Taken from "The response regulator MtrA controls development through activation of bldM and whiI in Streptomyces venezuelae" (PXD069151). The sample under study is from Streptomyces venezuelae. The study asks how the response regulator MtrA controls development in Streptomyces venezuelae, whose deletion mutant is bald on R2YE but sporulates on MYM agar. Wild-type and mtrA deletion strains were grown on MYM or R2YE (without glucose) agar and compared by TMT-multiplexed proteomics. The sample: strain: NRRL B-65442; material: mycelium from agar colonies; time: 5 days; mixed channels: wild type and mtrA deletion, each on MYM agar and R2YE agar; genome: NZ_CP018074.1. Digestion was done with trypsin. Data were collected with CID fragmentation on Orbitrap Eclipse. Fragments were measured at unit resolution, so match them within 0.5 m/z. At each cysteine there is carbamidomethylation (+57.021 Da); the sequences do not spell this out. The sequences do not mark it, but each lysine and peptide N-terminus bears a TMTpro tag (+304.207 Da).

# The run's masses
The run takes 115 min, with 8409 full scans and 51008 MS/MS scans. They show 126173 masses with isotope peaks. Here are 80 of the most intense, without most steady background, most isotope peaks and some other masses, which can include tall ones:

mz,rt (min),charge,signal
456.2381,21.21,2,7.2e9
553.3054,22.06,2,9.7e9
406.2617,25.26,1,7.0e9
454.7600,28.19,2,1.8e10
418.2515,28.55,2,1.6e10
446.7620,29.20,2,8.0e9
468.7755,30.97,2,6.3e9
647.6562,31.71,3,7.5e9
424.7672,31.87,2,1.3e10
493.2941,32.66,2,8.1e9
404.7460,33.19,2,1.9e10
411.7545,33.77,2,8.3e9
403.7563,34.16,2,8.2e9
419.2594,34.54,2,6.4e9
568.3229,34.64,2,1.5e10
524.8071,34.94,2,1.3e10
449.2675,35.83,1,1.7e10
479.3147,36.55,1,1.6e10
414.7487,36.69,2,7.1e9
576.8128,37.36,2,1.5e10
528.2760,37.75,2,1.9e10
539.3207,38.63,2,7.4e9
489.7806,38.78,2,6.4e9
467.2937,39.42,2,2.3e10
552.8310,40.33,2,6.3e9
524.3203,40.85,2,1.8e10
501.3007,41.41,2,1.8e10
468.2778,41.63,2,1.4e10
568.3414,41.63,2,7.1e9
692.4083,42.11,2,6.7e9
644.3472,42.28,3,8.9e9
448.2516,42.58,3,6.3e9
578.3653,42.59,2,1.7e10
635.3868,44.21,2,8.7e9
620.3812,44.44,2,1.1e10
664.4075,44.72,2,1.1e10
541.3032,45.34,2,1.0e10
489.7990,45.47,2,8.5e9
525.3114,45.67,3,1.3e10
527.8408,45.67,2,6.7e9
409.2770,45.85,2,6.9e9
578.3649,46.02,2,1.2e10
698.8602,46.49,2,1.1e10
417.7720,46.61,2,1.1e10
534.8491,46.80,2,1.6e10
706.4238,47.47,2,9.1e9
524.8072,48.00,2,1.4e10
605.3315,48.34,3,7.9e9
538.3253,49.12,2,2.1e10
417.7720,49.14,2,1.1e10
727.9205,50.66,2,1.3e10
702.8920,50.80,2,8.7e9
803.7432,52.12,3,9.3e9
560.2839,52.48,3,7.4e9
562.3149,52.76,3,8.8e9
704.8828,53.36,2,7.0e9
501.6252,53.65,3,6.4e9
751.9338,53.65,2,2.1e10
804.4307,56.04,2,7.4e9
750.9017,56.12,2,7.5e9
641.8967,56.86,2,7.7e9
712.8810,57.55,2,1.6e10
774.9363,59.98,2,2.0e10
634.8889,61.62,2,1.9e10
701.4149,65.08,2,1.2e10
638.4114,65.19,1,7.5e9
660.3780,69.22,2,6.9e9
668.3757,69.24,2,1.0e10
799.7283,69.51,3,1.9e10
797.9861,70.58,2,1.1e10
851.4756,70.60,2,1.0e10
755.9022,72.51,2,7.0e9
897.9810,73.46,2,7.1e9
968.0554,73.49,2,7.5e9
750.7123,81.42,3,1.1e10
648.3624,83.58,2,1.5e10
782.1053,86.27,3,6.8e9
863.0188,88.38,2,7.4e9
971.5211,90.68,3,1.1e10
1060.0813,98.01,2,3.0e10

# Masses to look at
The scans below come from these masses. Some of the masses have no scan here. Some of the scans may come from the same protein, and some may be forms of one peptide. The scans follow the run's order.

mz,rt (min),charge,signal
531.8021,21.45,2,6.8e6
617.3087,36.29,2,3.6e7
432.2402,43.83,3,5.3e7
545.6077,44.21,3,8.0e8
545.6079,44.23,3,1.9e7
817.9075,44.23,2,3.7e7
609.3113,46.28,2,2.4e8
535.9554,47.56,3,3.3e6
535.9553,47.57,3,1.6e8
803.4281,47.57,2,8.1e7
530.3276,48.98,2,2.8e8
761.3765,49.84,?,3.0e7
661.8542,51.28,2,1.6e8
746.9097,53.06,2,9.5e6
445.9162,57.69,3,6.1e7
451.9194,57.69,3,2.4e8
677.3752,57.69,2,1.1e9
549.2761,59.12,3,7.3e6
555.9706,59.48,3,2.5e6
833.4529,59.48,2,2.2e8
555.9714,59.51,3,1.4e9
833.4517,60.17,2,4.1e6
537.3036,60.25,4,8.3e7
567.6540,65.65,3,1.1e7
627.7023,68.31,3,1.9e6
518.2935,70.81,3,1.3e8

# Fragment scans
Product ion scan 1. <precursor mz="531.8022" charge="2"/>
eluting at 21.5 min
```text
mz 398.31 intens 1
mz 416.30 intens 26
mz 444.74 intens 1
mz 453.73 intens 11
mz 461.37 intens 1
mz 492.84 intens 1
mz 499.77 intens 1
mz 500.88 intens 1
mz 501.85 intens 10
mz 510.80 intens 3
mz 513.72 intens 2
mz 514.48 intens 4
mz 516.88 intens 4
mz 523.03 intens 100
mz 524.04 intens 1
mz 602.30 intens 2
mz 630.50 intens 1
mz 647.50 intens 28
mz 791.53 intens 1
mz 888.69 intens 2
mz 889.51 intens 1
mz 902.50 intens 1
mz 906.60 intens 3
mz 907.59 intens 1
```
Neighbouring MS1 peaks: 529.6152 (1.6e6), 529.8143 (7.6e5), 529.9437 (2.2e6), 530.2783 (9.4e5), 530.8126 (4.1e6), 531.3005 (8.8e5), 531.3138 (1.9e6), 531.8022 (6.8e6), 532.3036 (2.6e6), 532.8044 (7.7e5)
Best candidate: no peptide assigned

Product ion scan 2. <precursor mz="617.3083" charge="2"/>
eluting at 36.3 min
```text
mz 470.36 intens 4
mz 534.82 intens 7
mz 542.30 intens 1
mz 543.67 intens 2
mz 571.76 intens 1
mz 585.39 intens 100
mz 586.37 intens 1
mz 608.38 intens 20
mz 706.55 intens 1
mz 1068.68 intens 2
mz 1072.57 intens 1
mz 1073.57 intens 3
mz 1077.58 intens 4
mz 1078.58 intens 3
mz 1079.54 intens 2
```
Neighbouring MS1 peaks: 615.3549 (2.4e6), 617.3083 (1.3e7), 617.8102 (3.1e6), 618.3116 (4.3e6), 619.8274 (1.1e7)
Best candidate: RYVSEEM(+15.99)
Probability correct: 40%
Competing matches: n/a
Source protein: UTP--glucose-1-phosphate uridylyltransferase (galU, A0A5P2AVY5), if the peptide is right
Assignments:
470.36 b5++
534.82 b6++
608.38 precursor-H2O++

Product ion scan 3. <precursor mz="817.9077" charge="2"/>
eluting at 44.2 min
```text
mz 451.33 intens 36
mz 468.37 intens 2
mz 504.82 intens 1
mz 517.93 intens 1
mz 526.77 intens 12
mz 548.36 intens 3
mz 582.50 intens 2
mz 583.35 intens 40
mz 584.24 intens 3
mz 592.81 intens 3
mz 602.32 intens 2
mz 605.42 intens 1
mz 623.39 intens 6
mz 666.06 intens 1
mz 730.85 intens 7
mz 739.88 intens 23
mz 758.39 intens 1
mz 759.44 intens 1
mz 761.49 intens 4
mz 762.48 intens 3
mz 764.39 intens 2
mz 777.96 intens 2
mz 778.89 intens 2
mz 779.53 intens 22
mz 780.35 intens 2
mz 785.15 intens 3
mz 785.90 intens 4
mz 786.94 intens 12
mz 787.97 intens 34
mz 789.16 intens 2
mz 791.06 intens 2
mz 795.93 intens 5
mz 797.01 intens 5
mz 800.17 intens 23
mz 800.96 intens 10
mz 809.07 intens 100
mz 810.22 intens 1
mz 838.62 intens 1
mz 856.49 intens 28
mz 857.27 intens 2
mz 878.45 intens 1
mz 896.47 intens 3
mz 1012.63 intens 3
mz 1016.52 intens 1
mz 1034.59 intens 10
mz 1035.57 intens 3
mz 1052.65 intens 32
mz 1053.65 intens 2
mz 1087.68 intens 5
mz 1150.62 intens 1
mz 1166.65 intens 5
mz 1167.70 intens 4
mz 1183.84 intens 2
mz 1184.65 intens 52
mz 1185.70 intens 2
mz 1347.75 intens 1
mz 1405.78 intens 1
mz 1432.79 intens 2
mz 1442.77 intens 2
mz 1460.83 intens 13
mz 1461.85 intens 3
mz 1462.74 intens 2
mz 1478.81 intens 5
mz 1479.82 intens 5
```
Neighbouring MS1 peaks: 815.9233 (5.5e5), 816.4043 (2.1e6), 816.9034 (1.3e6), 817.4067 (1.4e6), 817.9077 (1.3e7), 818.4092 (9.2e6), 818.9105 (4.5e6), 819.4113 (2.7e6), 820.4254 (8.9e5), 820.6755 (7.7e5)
Best candidate: YDTGDRGDYLR
Probability correct: 99%
Competing matches: n/a
Source protein: UTP--glucose-1-phosphate uridylyltransferase (galU, A0A5P2AVY5)
Assignments:
451.33 y3+
526.77 y9++
548.36 y4-H2O+
583.35 b2+
584.24 b2+ isotope
623.39 y5+
761.49 y6-H2O+
779.53 y6+
780.35 y6+ isotope
809.07 precursor-H2O++
856.49 b5+
1012.63 b6+
1034.59 y9-H2O+
1052.65 y9+
1053.65 y9+ isotope
1166.65 b8-H2O+
1184.65 b8+
1185.70 b8+ isotope
1347.75 b9+
1432.79 a10+
1460.83 b10+
1461.85 b10+ isotope

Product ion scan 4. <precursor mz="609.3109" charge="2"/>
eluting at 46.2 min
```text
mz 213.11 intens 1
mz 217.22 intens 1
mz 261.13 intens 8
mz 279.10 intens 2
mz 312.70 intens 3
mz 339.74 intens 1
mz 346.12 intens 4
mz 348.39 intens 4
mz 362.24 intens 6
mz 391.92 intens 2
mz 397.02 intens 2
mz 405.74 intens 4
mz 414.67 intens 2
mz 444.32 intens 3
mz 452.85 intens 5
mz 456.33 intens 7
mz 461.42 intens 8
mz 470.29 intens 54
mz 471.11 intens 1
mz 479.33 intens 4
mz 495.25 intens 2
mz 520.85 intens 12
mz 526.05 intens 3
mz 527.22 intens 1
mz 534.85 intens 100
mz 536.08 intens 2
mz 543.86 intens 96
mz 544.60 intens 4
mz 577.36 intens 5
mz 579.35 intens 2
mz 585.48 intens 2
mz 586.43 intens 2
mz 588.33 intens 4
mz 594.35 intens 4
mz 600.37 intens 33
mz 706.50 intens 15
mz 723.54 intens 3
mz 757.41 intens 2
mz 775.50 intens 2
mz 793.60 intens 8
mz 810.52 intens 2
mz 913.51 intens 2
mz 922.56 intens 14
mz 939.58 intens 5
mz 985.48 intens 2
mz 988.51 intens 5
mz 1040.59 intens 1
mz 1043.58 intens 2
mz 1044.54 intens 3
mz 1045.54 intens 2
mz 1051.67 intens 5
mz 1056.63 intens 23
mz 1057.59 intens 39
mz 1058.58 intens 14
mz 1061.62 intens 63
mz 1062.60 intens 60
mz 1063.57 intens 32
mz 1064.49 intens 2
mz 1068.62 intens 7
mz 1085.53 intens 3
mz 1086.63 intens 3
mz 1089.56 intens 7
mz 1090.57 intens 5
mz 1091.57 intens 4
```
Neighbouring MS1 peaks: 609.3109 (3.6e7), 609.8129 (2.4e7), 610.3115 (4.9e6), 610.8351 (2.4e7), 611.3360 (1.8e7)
Best candidate: RYVSEEM
Probability correct: 90%
Competing matches: n/a
Source protein: UTP--glucose-1-phosphate uridylyltransferase (galU, A0A5P2AVY5)
Assignments:
261.13 y2-H2O+
279.10 y2+
461.42 b1+
470.29 b5++
495.25 y4+
534.85 b6++
594.35 y5+
600.37 precursor-H2O++
706.50 b3-NH3+
723.54 b3+
793.60 b4-NH3+
810.52 b4+
922.56 b5-NH3+
939.58 b5+
1051.67 b6-NH3+
1068.62 b6+

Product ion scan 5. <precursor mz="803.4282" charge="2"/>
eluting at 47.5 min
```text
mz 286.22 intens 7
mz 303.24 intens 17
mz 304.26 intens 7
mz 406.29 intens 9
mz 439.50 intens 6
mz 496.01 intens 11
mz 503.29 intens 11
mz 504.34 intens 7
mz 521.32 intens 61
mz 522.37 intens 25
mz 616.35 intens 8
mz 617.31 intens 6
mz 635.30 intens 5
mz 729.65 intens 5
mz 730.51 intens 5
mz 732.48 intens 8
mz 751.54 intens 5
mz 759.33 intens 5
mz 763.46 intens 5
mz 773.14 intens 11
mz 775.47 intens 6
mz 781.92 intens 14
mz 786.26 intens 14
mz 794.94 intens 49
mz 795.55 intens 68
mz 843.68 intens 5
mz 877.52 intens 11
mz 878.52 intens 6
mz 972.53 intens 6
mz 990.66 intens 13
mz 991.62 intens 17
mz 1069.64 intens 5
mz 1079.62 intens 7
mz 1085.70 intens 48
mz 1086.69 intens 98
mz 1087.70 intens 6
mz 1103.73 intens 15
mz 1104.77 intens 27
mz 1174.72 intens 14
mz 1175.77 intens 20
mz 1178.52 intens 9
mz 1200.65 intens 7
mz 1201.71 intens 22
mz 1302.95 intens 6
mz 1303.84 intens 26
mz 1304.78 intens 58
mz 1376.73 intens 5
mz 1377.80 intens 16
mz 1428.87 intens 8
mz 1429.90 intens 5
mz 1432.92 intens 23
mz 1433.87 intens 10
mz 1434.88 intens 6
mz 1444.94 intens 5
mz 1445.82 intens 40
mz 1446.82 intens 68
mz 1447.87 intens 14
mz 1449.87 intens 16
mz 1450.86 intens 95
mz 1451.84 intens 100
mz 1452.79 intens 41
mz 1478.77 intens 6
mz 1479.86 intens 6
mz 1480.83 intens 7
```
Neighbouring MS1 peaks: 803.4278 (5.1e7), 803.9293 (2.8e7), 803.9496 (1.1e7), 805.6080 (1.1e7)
Best candidate: TDNQNLLAEQR
Probability correct: 99%
Competing matches: n/a
Source protein: DeoR family transcriptional regulator (DEJ46_34945, A0A5P2AZL8)
Assignments:
286.22 y2-NH3+
303.24 y2+
406.29 b1+
503.29 y4+ or b2-H2O+
521.32 b2+
522.37 b2+ isotope
616.35 y5+
635.30 b3+
729.65 y6+
763.46 b4+
843.68 y7+
877.52 b5+
878.52 b5+ isotope
972.53 b6-H2O+
990.66 b6+
1085.70 y9+
1086.69 b7-NH3+
1087.70 b7-NH3+ isotope
1103.73 b7+
1174.72 b8+
1200.65 y10+
1303.84 b9+

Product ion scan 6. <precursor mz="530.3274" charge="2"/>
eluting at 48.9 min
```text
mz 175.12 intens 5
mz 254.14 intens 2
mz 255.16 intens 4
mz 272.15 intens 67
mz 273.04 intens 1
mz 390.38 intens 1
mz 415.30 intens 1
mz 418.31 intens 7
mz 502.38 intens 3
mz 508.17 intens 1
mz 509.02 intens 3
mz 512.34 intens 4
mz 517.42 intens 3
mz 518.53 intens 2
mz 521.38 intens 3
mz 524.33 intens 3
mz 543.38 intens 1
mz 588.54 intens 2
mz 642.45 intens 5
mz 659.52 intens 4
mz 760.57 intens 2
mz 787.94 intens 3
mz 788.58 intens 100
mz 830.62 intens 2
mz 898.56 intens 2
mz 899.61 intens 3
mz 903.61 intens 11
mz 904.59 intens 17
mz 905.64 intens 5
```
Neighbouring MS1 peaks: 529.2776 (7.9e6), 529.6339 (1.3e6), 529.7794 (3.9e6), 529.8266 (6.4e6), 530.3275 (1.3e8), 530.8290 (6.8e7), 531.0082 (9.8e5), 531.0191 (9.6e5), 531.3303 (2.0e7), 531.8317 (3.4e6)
Best candidate: IVAAEPR
Probability correct: 85%
Competing matches: LVAAEPR (confidence 15%)
Source protein: O-phosphoserine sulfhydrylase (cysM, A0A5P2AV05)
Assignments, assuming the first:
175.12 y1+
255.16 y2-NH3+
272.15 y2+
390.38 a1+
418.31 b1+
517.42 b2+
521.38 precursor-H2O++
543.38 y5+
588.54 b3+
642.45 y6+
659.52 b4+
760.57 a5+
788.58 b5+

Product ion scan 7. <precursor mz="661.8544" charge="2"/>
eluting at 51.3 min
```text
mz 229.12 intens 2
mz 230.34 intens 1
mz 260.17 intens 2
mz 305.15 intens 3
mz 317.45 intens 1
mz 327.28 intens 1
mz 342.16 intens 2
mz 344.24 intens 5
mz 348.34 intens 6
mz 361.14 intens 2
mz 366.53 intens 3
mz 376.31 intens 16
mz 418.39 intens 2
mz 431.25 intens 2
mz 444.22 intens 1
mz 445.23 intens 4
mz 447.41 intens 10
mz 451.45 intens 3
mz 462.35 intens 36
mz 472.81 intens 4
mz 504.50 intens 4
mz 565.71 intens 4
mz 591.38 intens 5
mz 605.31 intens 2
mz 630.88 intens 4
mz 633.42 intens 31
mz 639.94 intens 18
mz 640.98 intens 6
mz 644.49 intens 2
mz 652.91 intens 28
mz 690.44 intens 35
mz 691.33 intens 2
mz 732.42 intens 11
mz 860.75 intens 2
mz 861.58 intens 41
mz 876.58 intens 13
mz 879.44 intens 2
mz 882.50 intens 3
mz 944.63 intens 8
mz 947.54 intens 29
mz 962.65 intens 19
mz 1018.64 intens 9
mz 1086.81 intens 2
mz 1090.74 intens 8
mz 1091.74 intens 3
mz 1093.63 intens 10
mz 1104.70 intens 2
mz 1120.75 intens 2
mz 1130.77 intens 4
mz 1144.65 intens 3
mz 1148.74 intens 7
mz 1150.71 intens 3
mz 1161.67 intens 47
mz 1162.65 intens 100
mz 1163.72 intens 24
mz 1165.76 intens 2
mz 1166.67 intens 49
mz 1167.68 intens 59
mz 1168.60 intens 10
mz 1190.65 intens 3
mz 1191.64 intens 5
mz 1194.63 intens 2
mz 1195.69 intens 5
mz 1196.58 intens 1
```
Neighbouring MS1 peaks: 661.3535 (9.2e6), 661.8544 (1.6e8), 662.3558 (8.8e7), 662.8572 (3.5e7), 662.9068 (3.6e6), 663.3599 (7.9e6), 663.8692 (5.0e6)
Best candidate: AAGEVETWR
Probability correct: 99%
Competing matches: n/a
Source protein: Pyruvate dehydrogenase (Acetyl-transferring) E1 component subunit alpha (pdhA, A0A5P2ATI6)
Assignments:
344.24 y2-NH3+
348.34 a1+
361.14 y2+
376.31 b1+
445.23 y3-NH3+
447.41 b2+
462.35 y3+
504.50 b3+
591.38 y4+
633.42 b4+
652.91 precursor-H2O++
690.44 y5+
691.33 y5+ isotope
732.42 b5+
861.58 b6+
876.58 y7+
944.63 b7-H2O+
947.54 y8+
962.65 b7+
1130.77 b8-H2O+
1148.74 b8+

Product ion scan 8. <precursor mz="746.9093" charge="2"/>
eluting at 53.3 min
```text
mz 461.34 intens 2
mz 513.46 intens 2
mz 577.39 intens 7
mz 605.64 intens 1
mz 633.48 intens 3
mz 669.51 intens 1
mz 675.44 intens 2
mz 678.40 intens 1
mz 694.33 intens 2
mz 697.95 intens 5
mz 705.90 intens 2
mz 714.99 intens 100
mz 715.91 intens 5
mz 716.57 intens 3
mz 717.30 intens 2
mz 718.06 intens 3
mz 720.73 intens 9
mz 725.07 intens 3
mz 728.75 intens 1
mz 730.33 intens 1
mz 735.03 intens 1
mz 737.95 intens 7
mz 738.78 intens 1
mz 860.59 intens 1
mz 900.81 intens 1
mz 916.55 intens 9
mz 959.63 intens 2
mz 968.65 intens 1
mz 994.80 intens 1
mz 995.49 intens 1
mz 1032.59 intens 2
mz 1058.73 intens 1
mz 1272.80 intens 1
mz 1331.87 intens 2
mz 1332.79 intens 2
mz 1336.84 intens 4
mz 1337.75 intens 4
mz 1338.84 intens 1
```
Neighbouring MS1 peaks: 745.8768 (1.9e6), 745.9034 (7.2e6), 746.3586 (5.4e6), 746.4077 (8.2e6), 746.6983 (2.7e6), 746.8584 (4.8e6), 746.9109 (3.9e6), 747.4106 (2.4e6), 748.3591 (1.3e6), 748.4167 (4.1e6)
Best candidate: GVATPADAALM(+15.99)R
Probability correct: 65%
Competing matches: n/a
Source protein: Pyridoxal 5'-phosphate synthase subunit PdxS (pdxS, A0A5P2DKI2), if the peptide is right
Assignments:
577.39 y5+
633.48 b4+
737.95 precursor-H2O++
916.55 b7+
959.63 a8+

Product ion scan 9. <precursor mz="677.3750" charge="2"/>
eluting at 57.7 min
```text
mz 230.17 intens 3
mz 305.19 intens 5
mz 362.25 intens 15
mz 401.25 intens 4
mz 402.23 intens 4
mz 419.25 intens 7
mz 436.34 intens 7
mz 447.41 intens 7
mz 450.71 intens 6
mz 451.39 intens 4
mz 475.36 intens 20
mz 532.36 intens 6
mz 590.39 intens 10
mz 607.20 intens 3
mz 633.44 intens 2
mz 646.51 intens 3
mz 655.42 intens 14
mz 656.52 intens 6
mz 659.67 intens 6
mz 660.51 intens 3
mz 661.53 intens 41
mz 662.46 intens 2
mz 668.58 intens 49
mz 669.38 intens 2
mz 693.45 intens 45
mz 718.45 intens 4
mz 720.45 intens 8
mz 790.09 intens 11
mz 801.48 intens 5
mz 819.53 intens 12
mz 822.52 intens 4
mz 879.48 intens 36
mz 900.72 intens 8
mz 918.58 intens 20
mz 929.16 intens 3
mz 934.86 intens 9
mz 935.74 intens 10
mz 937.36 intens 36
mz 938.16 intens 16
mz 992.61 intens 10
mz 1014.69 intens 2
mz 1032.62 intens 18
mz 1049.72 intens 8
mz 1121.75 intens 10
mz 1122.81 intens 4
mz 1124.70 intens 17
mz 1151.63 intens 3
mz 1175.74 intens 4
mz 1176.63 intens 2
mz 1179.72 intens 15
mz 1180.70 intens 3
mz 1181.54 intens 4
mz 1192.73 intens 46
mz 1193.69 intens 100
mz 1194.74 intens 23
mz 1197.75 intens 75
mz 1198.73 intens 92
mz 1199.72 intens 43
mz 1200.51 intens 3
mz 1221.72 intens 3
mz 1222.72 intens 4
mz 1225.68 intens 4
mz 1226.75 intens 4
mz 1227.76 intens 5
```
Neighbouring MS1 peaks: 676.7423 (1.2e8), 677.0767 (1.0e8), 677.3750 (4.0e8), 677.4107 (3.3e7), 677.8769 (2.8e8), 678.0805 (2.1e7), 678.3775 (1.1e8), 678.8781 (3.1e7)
Best candidate: GIGEGTVNFR
Probability correct: 99%
Competing matches: n/a
Source protein: Leucine--tRNA ligase (leuS, A0A5P2BB09)
Assignments:
305.19 y2-NH3+
362.25 b1+
419.25 y3-NH3+
436.34 y3+
447.41 a2+
475.36 b2+
532.36 b3+
633.44 a4+
661.53 b4+
662.46 b4+ isotope
668.58 precursor-H2O++
693.45 y6+
718.45 b5+
801.48 b6-H2O+
819.53 b6+
822.52 y7+
879.48 y8+
918.58 b7+
992.61 y9+
1014.69 b8-H2O+
1032.62 b8+
1179.72 b9+
1180.70 b9+ isotope

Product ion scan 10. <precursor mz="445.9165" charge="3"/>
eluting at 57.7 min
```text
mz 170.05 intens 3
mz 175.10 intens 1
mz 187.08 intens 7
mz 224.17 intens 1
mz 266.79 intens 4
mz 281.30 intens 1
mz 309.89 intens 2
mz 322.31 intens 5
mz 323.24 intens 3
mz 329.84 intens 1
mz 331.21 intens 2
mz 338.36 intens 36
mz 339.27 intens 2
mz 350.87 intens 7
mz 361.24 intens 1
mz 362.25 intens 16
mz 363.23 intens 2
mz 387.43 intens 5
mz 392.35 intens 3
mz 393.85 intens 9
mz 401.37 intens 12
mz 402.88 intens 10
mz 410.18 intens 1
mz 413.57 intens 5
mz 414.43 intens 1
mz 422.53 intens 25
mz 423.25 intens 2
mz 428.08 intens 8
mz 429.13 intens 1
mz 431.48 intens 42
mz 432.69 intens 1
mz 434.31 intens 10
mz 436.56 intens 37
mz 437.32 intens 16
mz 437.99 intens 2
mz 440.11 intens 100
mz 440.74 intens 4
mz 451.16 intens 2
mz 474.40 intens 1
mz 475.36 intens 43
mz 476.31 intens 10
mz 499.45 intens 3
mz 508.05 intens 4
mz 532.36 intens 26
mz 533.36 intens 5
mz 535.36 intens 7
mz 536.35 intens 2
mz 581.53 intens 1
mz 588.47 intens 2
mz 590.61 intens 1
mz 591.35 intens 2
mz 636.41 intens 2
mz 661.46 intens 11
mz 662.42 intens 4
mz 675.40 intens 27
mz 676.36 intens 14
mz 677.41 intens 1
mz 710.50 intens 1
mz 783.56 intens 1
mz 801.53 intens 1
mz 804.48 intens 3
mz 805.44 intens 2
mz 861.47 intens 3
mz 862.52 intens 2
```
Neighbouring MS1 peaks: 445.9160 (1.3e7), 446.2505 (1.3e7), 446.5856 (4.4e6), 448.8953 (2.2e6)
Compared with scan 9, the neutral mass is about 18.01 Da lighter. Shared peaks include scan 9's b1+, b2+, b3+ and b4+. Moved by the same mass: scan 9's b6+ to 801.53, y6+ to 675.40, y7+ to 804.48, y8+ to 861.47.
Best candidate: GIGEGT(-18.01)VNFR
Probability correct: 65%
Competing matches: n/a
Source protein: Leucine--tRNA ligase (leuS, A0A5P2BB09), if the peptide is right
Assignments:
309.89 y5++
322.31 y2+
338.36 y6++
350.87 b5-H2O++
362.25 b1+
363.23 b1+ isotope
392.35 b6-H2O++
393.85 y7-H2O++
401.37 b6++
402.88 y7++
431.48 y8++
440.11 precursor-H2O+++
475.36 b2+
476.31 b2+ isotope
508.05 b8++
532.36 b3+
533.36 b3+ isotope
535.36 y4+
536.35 y4+ isotope
661.46 b4+
662.42 b4+ isotope
675.40 y6+
676.36 y6+ isotope
801.53 b6+
804.48 y7+
861.47 y8+
862.52 y8+ isotope

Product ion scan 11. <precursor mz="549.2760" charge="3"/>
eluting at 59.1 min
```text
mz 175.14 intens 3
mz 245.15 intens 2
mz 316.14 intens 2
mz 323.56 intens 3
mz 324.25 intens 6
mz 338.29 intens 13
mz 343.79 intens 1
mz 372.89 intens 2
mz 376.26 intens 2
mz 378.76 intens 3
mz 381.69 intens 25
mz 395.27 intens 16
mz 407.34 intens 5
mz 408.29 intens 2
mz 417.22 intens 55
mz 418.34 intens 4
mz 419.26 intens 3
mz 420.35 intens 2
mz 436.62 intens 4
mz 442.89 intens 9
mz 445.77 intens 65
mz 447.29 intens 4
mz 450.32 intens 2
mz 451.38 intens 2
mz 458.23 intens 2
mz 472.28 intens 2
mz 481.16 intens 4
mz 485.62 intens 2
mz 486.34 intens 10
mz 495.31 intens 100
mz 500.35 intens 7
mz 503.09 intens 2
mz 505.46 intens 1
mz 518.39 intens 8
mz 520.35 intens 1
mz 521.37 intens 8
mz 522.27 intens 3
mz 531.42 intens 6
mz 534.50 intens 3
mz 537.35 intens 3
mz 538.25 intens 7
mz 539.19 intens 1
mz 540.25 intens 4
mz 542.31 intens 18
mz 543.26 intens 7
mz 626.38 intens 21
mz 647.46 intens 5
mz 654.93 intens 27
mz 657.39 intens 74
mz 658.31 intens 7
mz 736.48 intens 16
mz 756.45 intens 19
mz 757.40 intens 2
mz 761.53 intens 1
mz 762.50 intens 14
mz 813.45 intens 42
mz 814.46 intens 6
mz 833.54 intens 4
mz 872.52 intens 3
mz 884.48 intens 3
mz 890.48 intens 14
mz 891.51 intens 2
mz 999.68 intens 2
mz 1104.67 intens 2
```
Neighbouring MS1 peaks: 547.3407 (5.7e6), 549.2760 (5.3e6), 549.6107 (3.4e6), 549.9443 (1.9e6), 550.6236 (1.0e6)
Best candidate: AAAEDAGVDFGYR
Probability correct: 99%
Competing matches: n/a
Source protein: RDD family protein (DEJ49_09595, A0A5P2CEN3)
Assignments:
175.14 y1+
338.29 y2+
376.26 b1+
378.76 y6++
381.69 b5++
395.27 y3+
407.34 y7++
417.22 b6++
442.89 y8++
445.77 b7++
447.29 b2+
486.34 b8-H2O++
495.31 b8++
518.39 b3+
542.31 y4+
543.26 y4+ isotope
626.38 b10++
647.46 b4+
654.93 b11++
657.39 y5+
658.31 y5+ isotope
736.48 b12++
756.45 y6+
757.40 y6+ isotope
762.50 b5+
813.45 y7+
814.46 y7+ isotope
833.54 b6+
872.52 b7-H2O+
884.48 y8+
890.48 b7+
891.51 b7+ isotope

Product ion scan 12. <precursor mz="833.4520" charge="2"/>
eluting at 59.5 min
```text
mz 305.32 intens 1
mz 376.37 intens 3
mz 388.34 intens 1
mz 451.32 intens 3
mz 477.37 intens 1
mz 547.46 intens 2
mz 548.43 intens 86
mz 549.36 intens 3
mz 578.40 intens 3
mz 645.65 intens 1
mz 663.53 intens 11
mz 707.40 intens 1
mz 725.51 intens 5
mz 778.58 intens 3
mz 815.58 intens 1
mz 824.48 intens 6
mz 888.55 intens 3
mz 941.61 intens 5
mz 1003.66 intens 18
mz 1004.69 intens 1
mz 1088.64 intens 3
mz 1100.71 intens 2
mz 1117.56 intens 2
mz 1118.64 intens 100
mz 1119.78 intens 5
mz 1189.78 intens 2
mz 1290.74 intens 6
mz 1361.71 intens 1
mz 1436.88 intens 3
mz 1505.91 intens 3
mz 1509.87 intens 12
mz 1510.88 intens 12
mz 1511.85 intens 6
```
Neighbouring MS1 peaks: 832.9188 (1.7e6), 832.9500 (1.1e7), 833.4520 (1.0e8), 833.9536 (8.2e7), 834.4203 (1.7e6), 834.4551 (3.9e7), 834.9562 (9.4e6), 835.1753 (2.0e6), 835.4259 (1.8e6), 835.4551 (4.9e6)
Best candidate: ATTFYDDPK
Probability correct: 99%
Competing matches: n/a
Source protein: Pyridoxal 5'-phosphate synthase subunit PdxS (pdxS, A0A5P2DKI2)
Assignments:
376.37 b1+
451.32 y1+
477.37 b2+
548.43 y2+
549.36 y2+ isotope
578.40 b3+
663.53 y3+
707.40 b4-H2O+
725.51 b4+
778.58 y4+
824.48 precursor-H2O++
888.55 b5+
941.61 y5+
1003.66 b6+
1004.69 b6+ isotope
1088.64 y6+
1100.71 b7-H2O+
1118.64 b7+
1119.78 b7+ isotope
1189.78 y7+
1290.74 y8+

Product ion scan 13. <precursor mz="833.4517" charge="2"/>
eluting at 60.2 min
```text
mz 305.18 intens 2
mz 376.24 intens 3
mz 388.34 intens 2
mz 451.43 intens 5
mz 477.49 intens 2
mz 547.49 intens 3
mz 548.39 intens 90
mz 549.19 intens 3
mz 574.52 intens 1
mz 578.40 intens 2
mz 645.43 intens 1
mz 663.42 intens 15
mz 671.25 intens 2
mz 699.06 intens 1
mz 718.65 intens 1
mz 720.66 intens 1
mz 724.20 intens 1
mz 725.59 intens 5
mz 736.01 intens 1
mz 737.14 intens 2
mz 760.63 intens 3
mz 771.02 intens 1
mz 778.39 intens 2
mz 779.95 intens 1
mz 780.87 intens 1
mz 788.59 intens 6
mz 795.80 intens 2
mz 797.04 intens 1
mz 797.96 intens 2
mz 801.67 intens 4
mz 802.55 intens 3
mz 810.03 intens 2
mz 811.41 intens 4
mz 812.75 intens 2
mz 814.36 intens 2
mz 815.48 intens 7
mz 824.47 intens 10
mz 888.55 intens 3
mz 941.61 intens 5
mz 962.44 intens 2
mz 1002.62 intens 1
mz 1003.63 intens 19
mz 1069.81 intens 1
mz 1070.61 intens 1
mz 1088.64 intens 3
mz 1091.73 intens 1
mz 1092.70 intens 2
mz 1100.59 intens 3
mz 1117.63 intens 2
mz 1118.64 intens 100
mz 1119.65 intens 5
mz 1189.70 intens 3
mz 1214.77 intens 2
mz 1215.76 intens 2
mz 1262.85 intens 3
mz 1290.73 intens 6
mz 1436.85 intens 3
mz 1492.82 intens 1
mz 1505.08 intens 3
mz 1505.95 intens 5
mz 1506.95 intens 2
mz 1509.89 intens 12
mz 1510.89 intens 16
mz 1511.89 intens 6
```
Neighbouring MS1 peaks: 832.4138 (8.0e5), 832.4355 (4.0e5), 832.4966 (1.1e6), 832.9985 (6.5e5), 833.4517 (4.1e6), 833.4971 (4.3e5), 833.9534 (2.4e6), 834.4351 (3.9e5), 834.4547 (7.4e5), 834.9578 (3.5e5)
The same precursor as scan 12. Shared peaks include that scan's b7+, y1+, y2+, y3+, y5+, y6+, y7+ and y8+.
Best candidate: ATTFYDDPK
Probability correct: 99%
Competing matches: n/a
Source protein: Pyridoxal 5'-phosphate synthase subunit PdxS (pdxS, A0A5P2DKI2)
Assignments:
376.24 b1+
451.43 y1+
548.39 y2+
578.40 b3+
663.42 y3+
725.59 b4+
760.63 y4-H2O+
824.47 precursor-H2O++
888.55 b5+
941.61 y5+
1003.63 b6+
1088.64 y6+
1100.59 b7-H2O+
1118.64 b7+
1119.65 b7+ isotope
1189.70 y7+
1290.73 y8+

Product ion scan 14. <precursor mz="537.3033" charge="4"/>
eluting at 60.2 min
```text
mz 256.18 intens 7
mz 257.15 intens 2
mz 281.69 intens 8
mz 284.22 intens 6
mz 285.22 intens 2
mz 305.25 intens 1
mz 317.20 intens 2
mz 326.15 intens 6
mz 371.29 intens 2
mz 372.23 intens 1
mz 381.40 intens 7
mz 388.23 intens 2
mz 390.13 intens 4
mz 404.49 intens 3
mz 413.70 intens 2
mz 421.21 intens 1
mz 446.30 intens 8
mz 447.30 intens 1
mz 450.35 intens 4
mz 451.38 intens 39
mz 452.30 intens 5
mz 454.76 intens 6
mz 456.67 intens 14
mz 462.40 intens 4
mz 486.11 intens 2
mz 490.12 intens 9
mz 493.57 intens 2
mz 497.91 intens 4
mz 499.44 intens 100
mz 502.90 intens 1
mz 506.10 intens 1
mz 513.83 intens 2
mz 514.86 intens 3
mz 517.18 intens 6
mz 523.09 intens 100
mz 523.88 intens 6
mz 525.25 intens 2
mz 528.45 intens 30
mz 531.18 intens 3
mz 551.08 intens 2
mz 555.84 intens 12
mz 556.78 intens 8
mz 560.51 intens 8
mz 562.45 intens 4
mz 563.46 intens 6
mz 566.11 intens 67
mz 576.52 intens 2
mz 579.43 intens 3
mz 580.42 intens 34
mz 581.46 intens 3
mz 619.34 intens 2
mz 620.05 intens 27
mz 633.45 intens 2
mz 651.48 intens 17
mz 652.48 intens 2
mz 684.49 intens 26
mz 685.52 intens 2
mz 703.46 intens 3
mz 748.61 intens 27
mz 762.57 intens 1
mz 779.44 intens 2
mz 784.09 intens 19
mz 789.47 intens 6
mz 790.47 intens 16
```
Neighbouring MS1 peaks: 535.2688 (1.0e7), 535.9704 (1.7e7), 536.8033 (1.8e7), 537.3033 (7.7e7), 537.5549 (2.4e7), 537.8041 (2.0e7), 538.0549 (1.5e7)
Best candidate: DRPALHMIEQAEK
Probability correct: 99%
Competing matches: n/a
Source protein: O-phosphoserine sulfhydrylase (cysM, A0A5P2AV05)
Assignments:
451.38 y1+
452.30 y1+ isotope
456.67 b9+++
497.91 b6++
499.44 b10+++
523.09 b11+++
562.45 y2-H2O+
566.11 b12+++
580.42 y2+
581.46 y2+ isotope
620.05 b8++
633.45 y3-H2O+
651.48 y3+
652.48 y3+ isotope
684.49 b9++
748.61 b10++
784.09 b11++

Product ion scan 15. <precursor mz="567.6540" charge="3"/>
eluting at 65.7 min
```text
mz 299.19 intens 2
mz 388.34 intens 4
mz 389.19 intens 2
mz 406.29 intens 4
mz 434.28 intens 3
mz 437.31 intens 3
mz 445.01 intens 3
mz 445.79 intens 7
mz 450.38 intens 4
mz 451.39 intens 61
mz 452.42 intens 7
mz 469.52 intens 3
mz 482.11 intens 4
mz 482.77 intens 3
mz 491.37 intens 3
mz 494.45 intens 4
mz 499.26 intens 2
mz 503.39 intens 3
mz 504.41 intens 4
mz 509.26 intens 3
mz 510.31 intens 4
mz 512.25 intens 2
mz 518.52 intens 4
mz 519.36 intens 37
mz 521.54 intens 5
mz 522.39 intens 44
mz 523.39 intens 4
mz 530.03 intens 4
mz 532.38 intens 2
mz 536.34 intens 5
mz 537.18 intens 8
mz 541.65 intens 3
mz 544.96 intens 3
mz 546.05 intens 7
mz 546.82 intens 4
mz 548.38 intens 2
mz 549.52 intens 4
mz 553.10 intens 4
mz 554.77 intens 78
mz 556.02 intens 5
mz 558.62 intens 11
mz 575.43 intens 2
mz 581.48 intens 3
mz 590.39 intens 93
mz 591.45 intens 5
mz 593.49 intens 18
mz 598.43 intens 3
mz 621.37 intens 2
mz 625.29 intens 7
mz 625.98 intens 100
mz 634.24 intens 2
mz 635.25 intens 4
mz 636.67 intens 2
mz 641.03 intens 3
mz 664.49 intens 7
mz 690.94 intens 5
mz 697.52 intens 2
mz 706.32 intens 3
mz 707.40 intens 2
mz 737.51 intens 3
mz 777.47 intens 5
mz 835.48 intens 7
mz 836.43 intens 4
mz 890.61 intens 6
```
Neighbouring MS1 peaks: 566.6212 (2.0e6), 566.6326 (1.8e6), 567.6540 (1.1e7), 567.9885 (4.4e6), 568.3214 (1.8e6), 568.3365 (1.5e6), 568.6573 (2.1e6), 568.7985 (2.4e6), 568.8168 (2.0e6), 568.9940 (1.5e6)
Best candidate: DNNELFAAAK
Probability correct: 99%
Competing matches: n/a
Source protein: Pyridoxal 5'-phosphate synthase subunit PdxS (pdxS, A0A5P2DKI2)
Assignments:
451.39 y1+
452.42 y1+ isotope
519.36 b6++
522.39 y2+
523.39 y2+ isotope
554.77 b7++
590.39 b8++
593.49 y3+
625.98 b9++
664.49 y4+
777.47 b4+
890.61 b5+

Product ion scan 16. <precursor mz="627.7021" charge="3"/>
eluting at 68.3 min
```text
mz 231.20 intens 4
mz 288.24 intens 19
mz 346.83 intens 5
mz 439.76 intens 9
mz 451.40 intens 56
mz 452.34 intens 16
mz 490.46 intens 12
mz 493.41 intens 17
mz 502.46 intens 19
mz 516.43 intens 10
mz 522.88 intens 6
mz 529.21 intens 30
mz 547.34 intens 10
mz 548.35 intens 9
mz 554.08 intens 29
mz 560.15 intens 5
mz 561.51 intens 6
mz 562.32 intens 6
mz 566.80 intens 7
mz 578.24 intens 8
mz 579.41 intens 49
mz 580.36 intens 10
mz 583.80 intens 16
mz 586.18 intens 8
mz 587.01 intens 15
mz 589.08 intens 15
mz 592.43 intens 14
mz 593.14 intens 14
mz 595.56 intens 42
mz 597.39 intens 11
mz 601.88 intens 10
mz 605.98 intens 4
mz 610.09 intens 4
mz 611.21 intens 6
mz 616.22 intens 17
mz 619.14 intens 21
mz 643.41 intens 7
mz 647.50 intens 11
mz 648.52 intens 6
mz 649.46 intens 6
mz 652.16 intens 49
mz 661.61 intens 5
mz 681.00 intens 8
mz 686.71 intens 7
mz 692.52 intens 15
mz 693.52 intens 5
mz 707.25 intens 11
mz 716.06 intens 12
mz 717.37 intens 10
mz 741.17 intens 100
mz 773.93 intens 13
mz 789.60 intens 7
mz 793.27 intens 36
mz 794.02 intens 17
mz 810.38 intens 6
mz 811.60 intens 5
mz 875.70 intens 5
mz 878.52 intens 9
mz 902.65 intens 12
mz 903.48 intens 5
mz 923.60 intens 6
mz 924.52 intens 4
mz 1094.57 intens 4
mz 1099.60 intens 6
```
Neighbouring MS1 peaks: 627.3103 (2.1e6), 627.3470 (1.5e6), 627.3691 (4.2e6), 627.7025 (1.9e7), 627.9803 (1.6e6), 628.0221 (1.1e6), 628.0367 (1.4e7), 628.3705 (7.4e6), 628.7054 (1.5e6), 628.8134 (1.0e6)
Best candidate: GGEIQLTDALQK
Probability correct: 99%
Competing matches: n/a
Source protein: UTP--glucose-1-phosphate uridylyltransferase (galU, A0A5P2AVY5)
Assignments:
346.83 y3++
451.40 y1+
452.34 y1+ isotope
490.46 y6++
493.41 b7-H2O++
502.46 b7++
560.15 b8++
561.51 y2-H2O+
562.32 y2-NH3+
579.41 y2+
580.36 y2+ isotope
595.56 b9++
611.21 y8++
652.16 b10++
661.61 b4+
692.52 y3+
693.52 y3+ isotope
716.06 b11++
789.60 b5+
878.52 y5+
902.65 b6+
903.48 b6+ isotope

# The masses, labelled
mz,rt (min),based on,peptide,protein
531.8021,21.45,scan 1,not assigned,-
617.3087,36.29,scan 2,RYVSEEM(+15.99) (only a guess),"galU, if the peptide is right"
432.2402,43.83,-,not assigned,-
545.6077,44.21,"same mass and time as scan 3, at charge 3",YDTGDRGDYLR,galU
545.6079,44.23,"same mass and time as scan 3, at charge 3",YDTGDRGDYLR,galU
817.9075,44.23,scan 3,YDTGDRGDYLR,galU
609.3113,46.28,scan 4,RYVSEEM,galU
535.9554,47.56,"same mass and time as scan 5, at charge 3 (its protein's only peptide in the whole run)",TDNQNLLAEQR,DeoR family transcriptional regulator (A0A5P2AZL8) (rests on one peptide)
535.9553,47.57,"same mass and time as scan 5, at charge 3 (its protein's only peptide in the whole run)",TDNQNLLAEQR,DeoR family transcriptional regulator (A0A5P2AZL8) (rests on one peptide)
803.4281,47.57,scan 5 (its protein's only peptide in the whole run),TDNQNLLAEQR,DeoR family transcriptional regulator (A0A5P2AZL8) (rests on one peptide)
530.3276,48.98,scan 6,IVAAEPR,cysM
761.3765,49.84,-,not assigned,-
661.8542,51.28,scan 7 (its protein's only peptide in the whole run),AAGEVETWR,pdhA (rests on one peptide)
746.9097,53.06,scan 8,GVATPADAALM(+15.99)R (uncertain),"pdxS, if the peptide is right"
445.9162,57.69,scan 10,GIGEGT(-18.01)VNFR (uncertain),"leuS, if the peptide is right"
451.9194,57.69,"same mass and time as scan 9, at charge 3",GIGEGTVNFR,leuS
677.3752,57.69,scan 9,GIGEGTVNFR,leuS
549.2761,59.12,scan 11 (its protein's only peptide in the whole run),AAAEDAGVDFGYR,RDD family protein (A0A5P2CEN3) (rests on one peptide)
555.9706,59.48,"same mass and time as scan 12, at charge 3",ATTFYDDPK,pdxS
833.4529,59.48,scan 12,ATTFYDDPK,pdxS
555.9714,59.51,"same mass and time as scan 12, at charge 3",ATTFYDDPK,pdxS
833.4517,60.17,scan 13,ATTFYDDPK,pdxS
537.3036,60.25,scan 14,DRPALHMIEQAEK,cysM
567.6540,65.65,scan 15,DNNELFAAAK,pdxS
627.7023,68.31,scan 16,GGEIQLTDALQK,galU
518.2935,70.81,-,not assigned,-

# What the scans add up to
- Scans 3, 4 and 16: 3 peptides of UTP--glucose-1-phosphate uridylyltransferase (galU, A0A5P2AVY5). These scans cover residues 233-244, 265-275 and 297-303 of its 303 residues. Scan 2 may belong here too.
- Scans 6 and 14: 2 peptides of O-phosphoserine sulfhydrylase (cysM, A0A5P2AV05). These scans cover residues 44-56 and 197-203 of its 316 residues.
- Scans 12, 13 and 15: 2 peptides of Pyridoxal 5'-phosphate synthase subunit PdxS (pdxS, A0A5P2DKI2). These scans cover residues 189-198 and 265-273 of its 305 residues. Scan 8 may belong here too.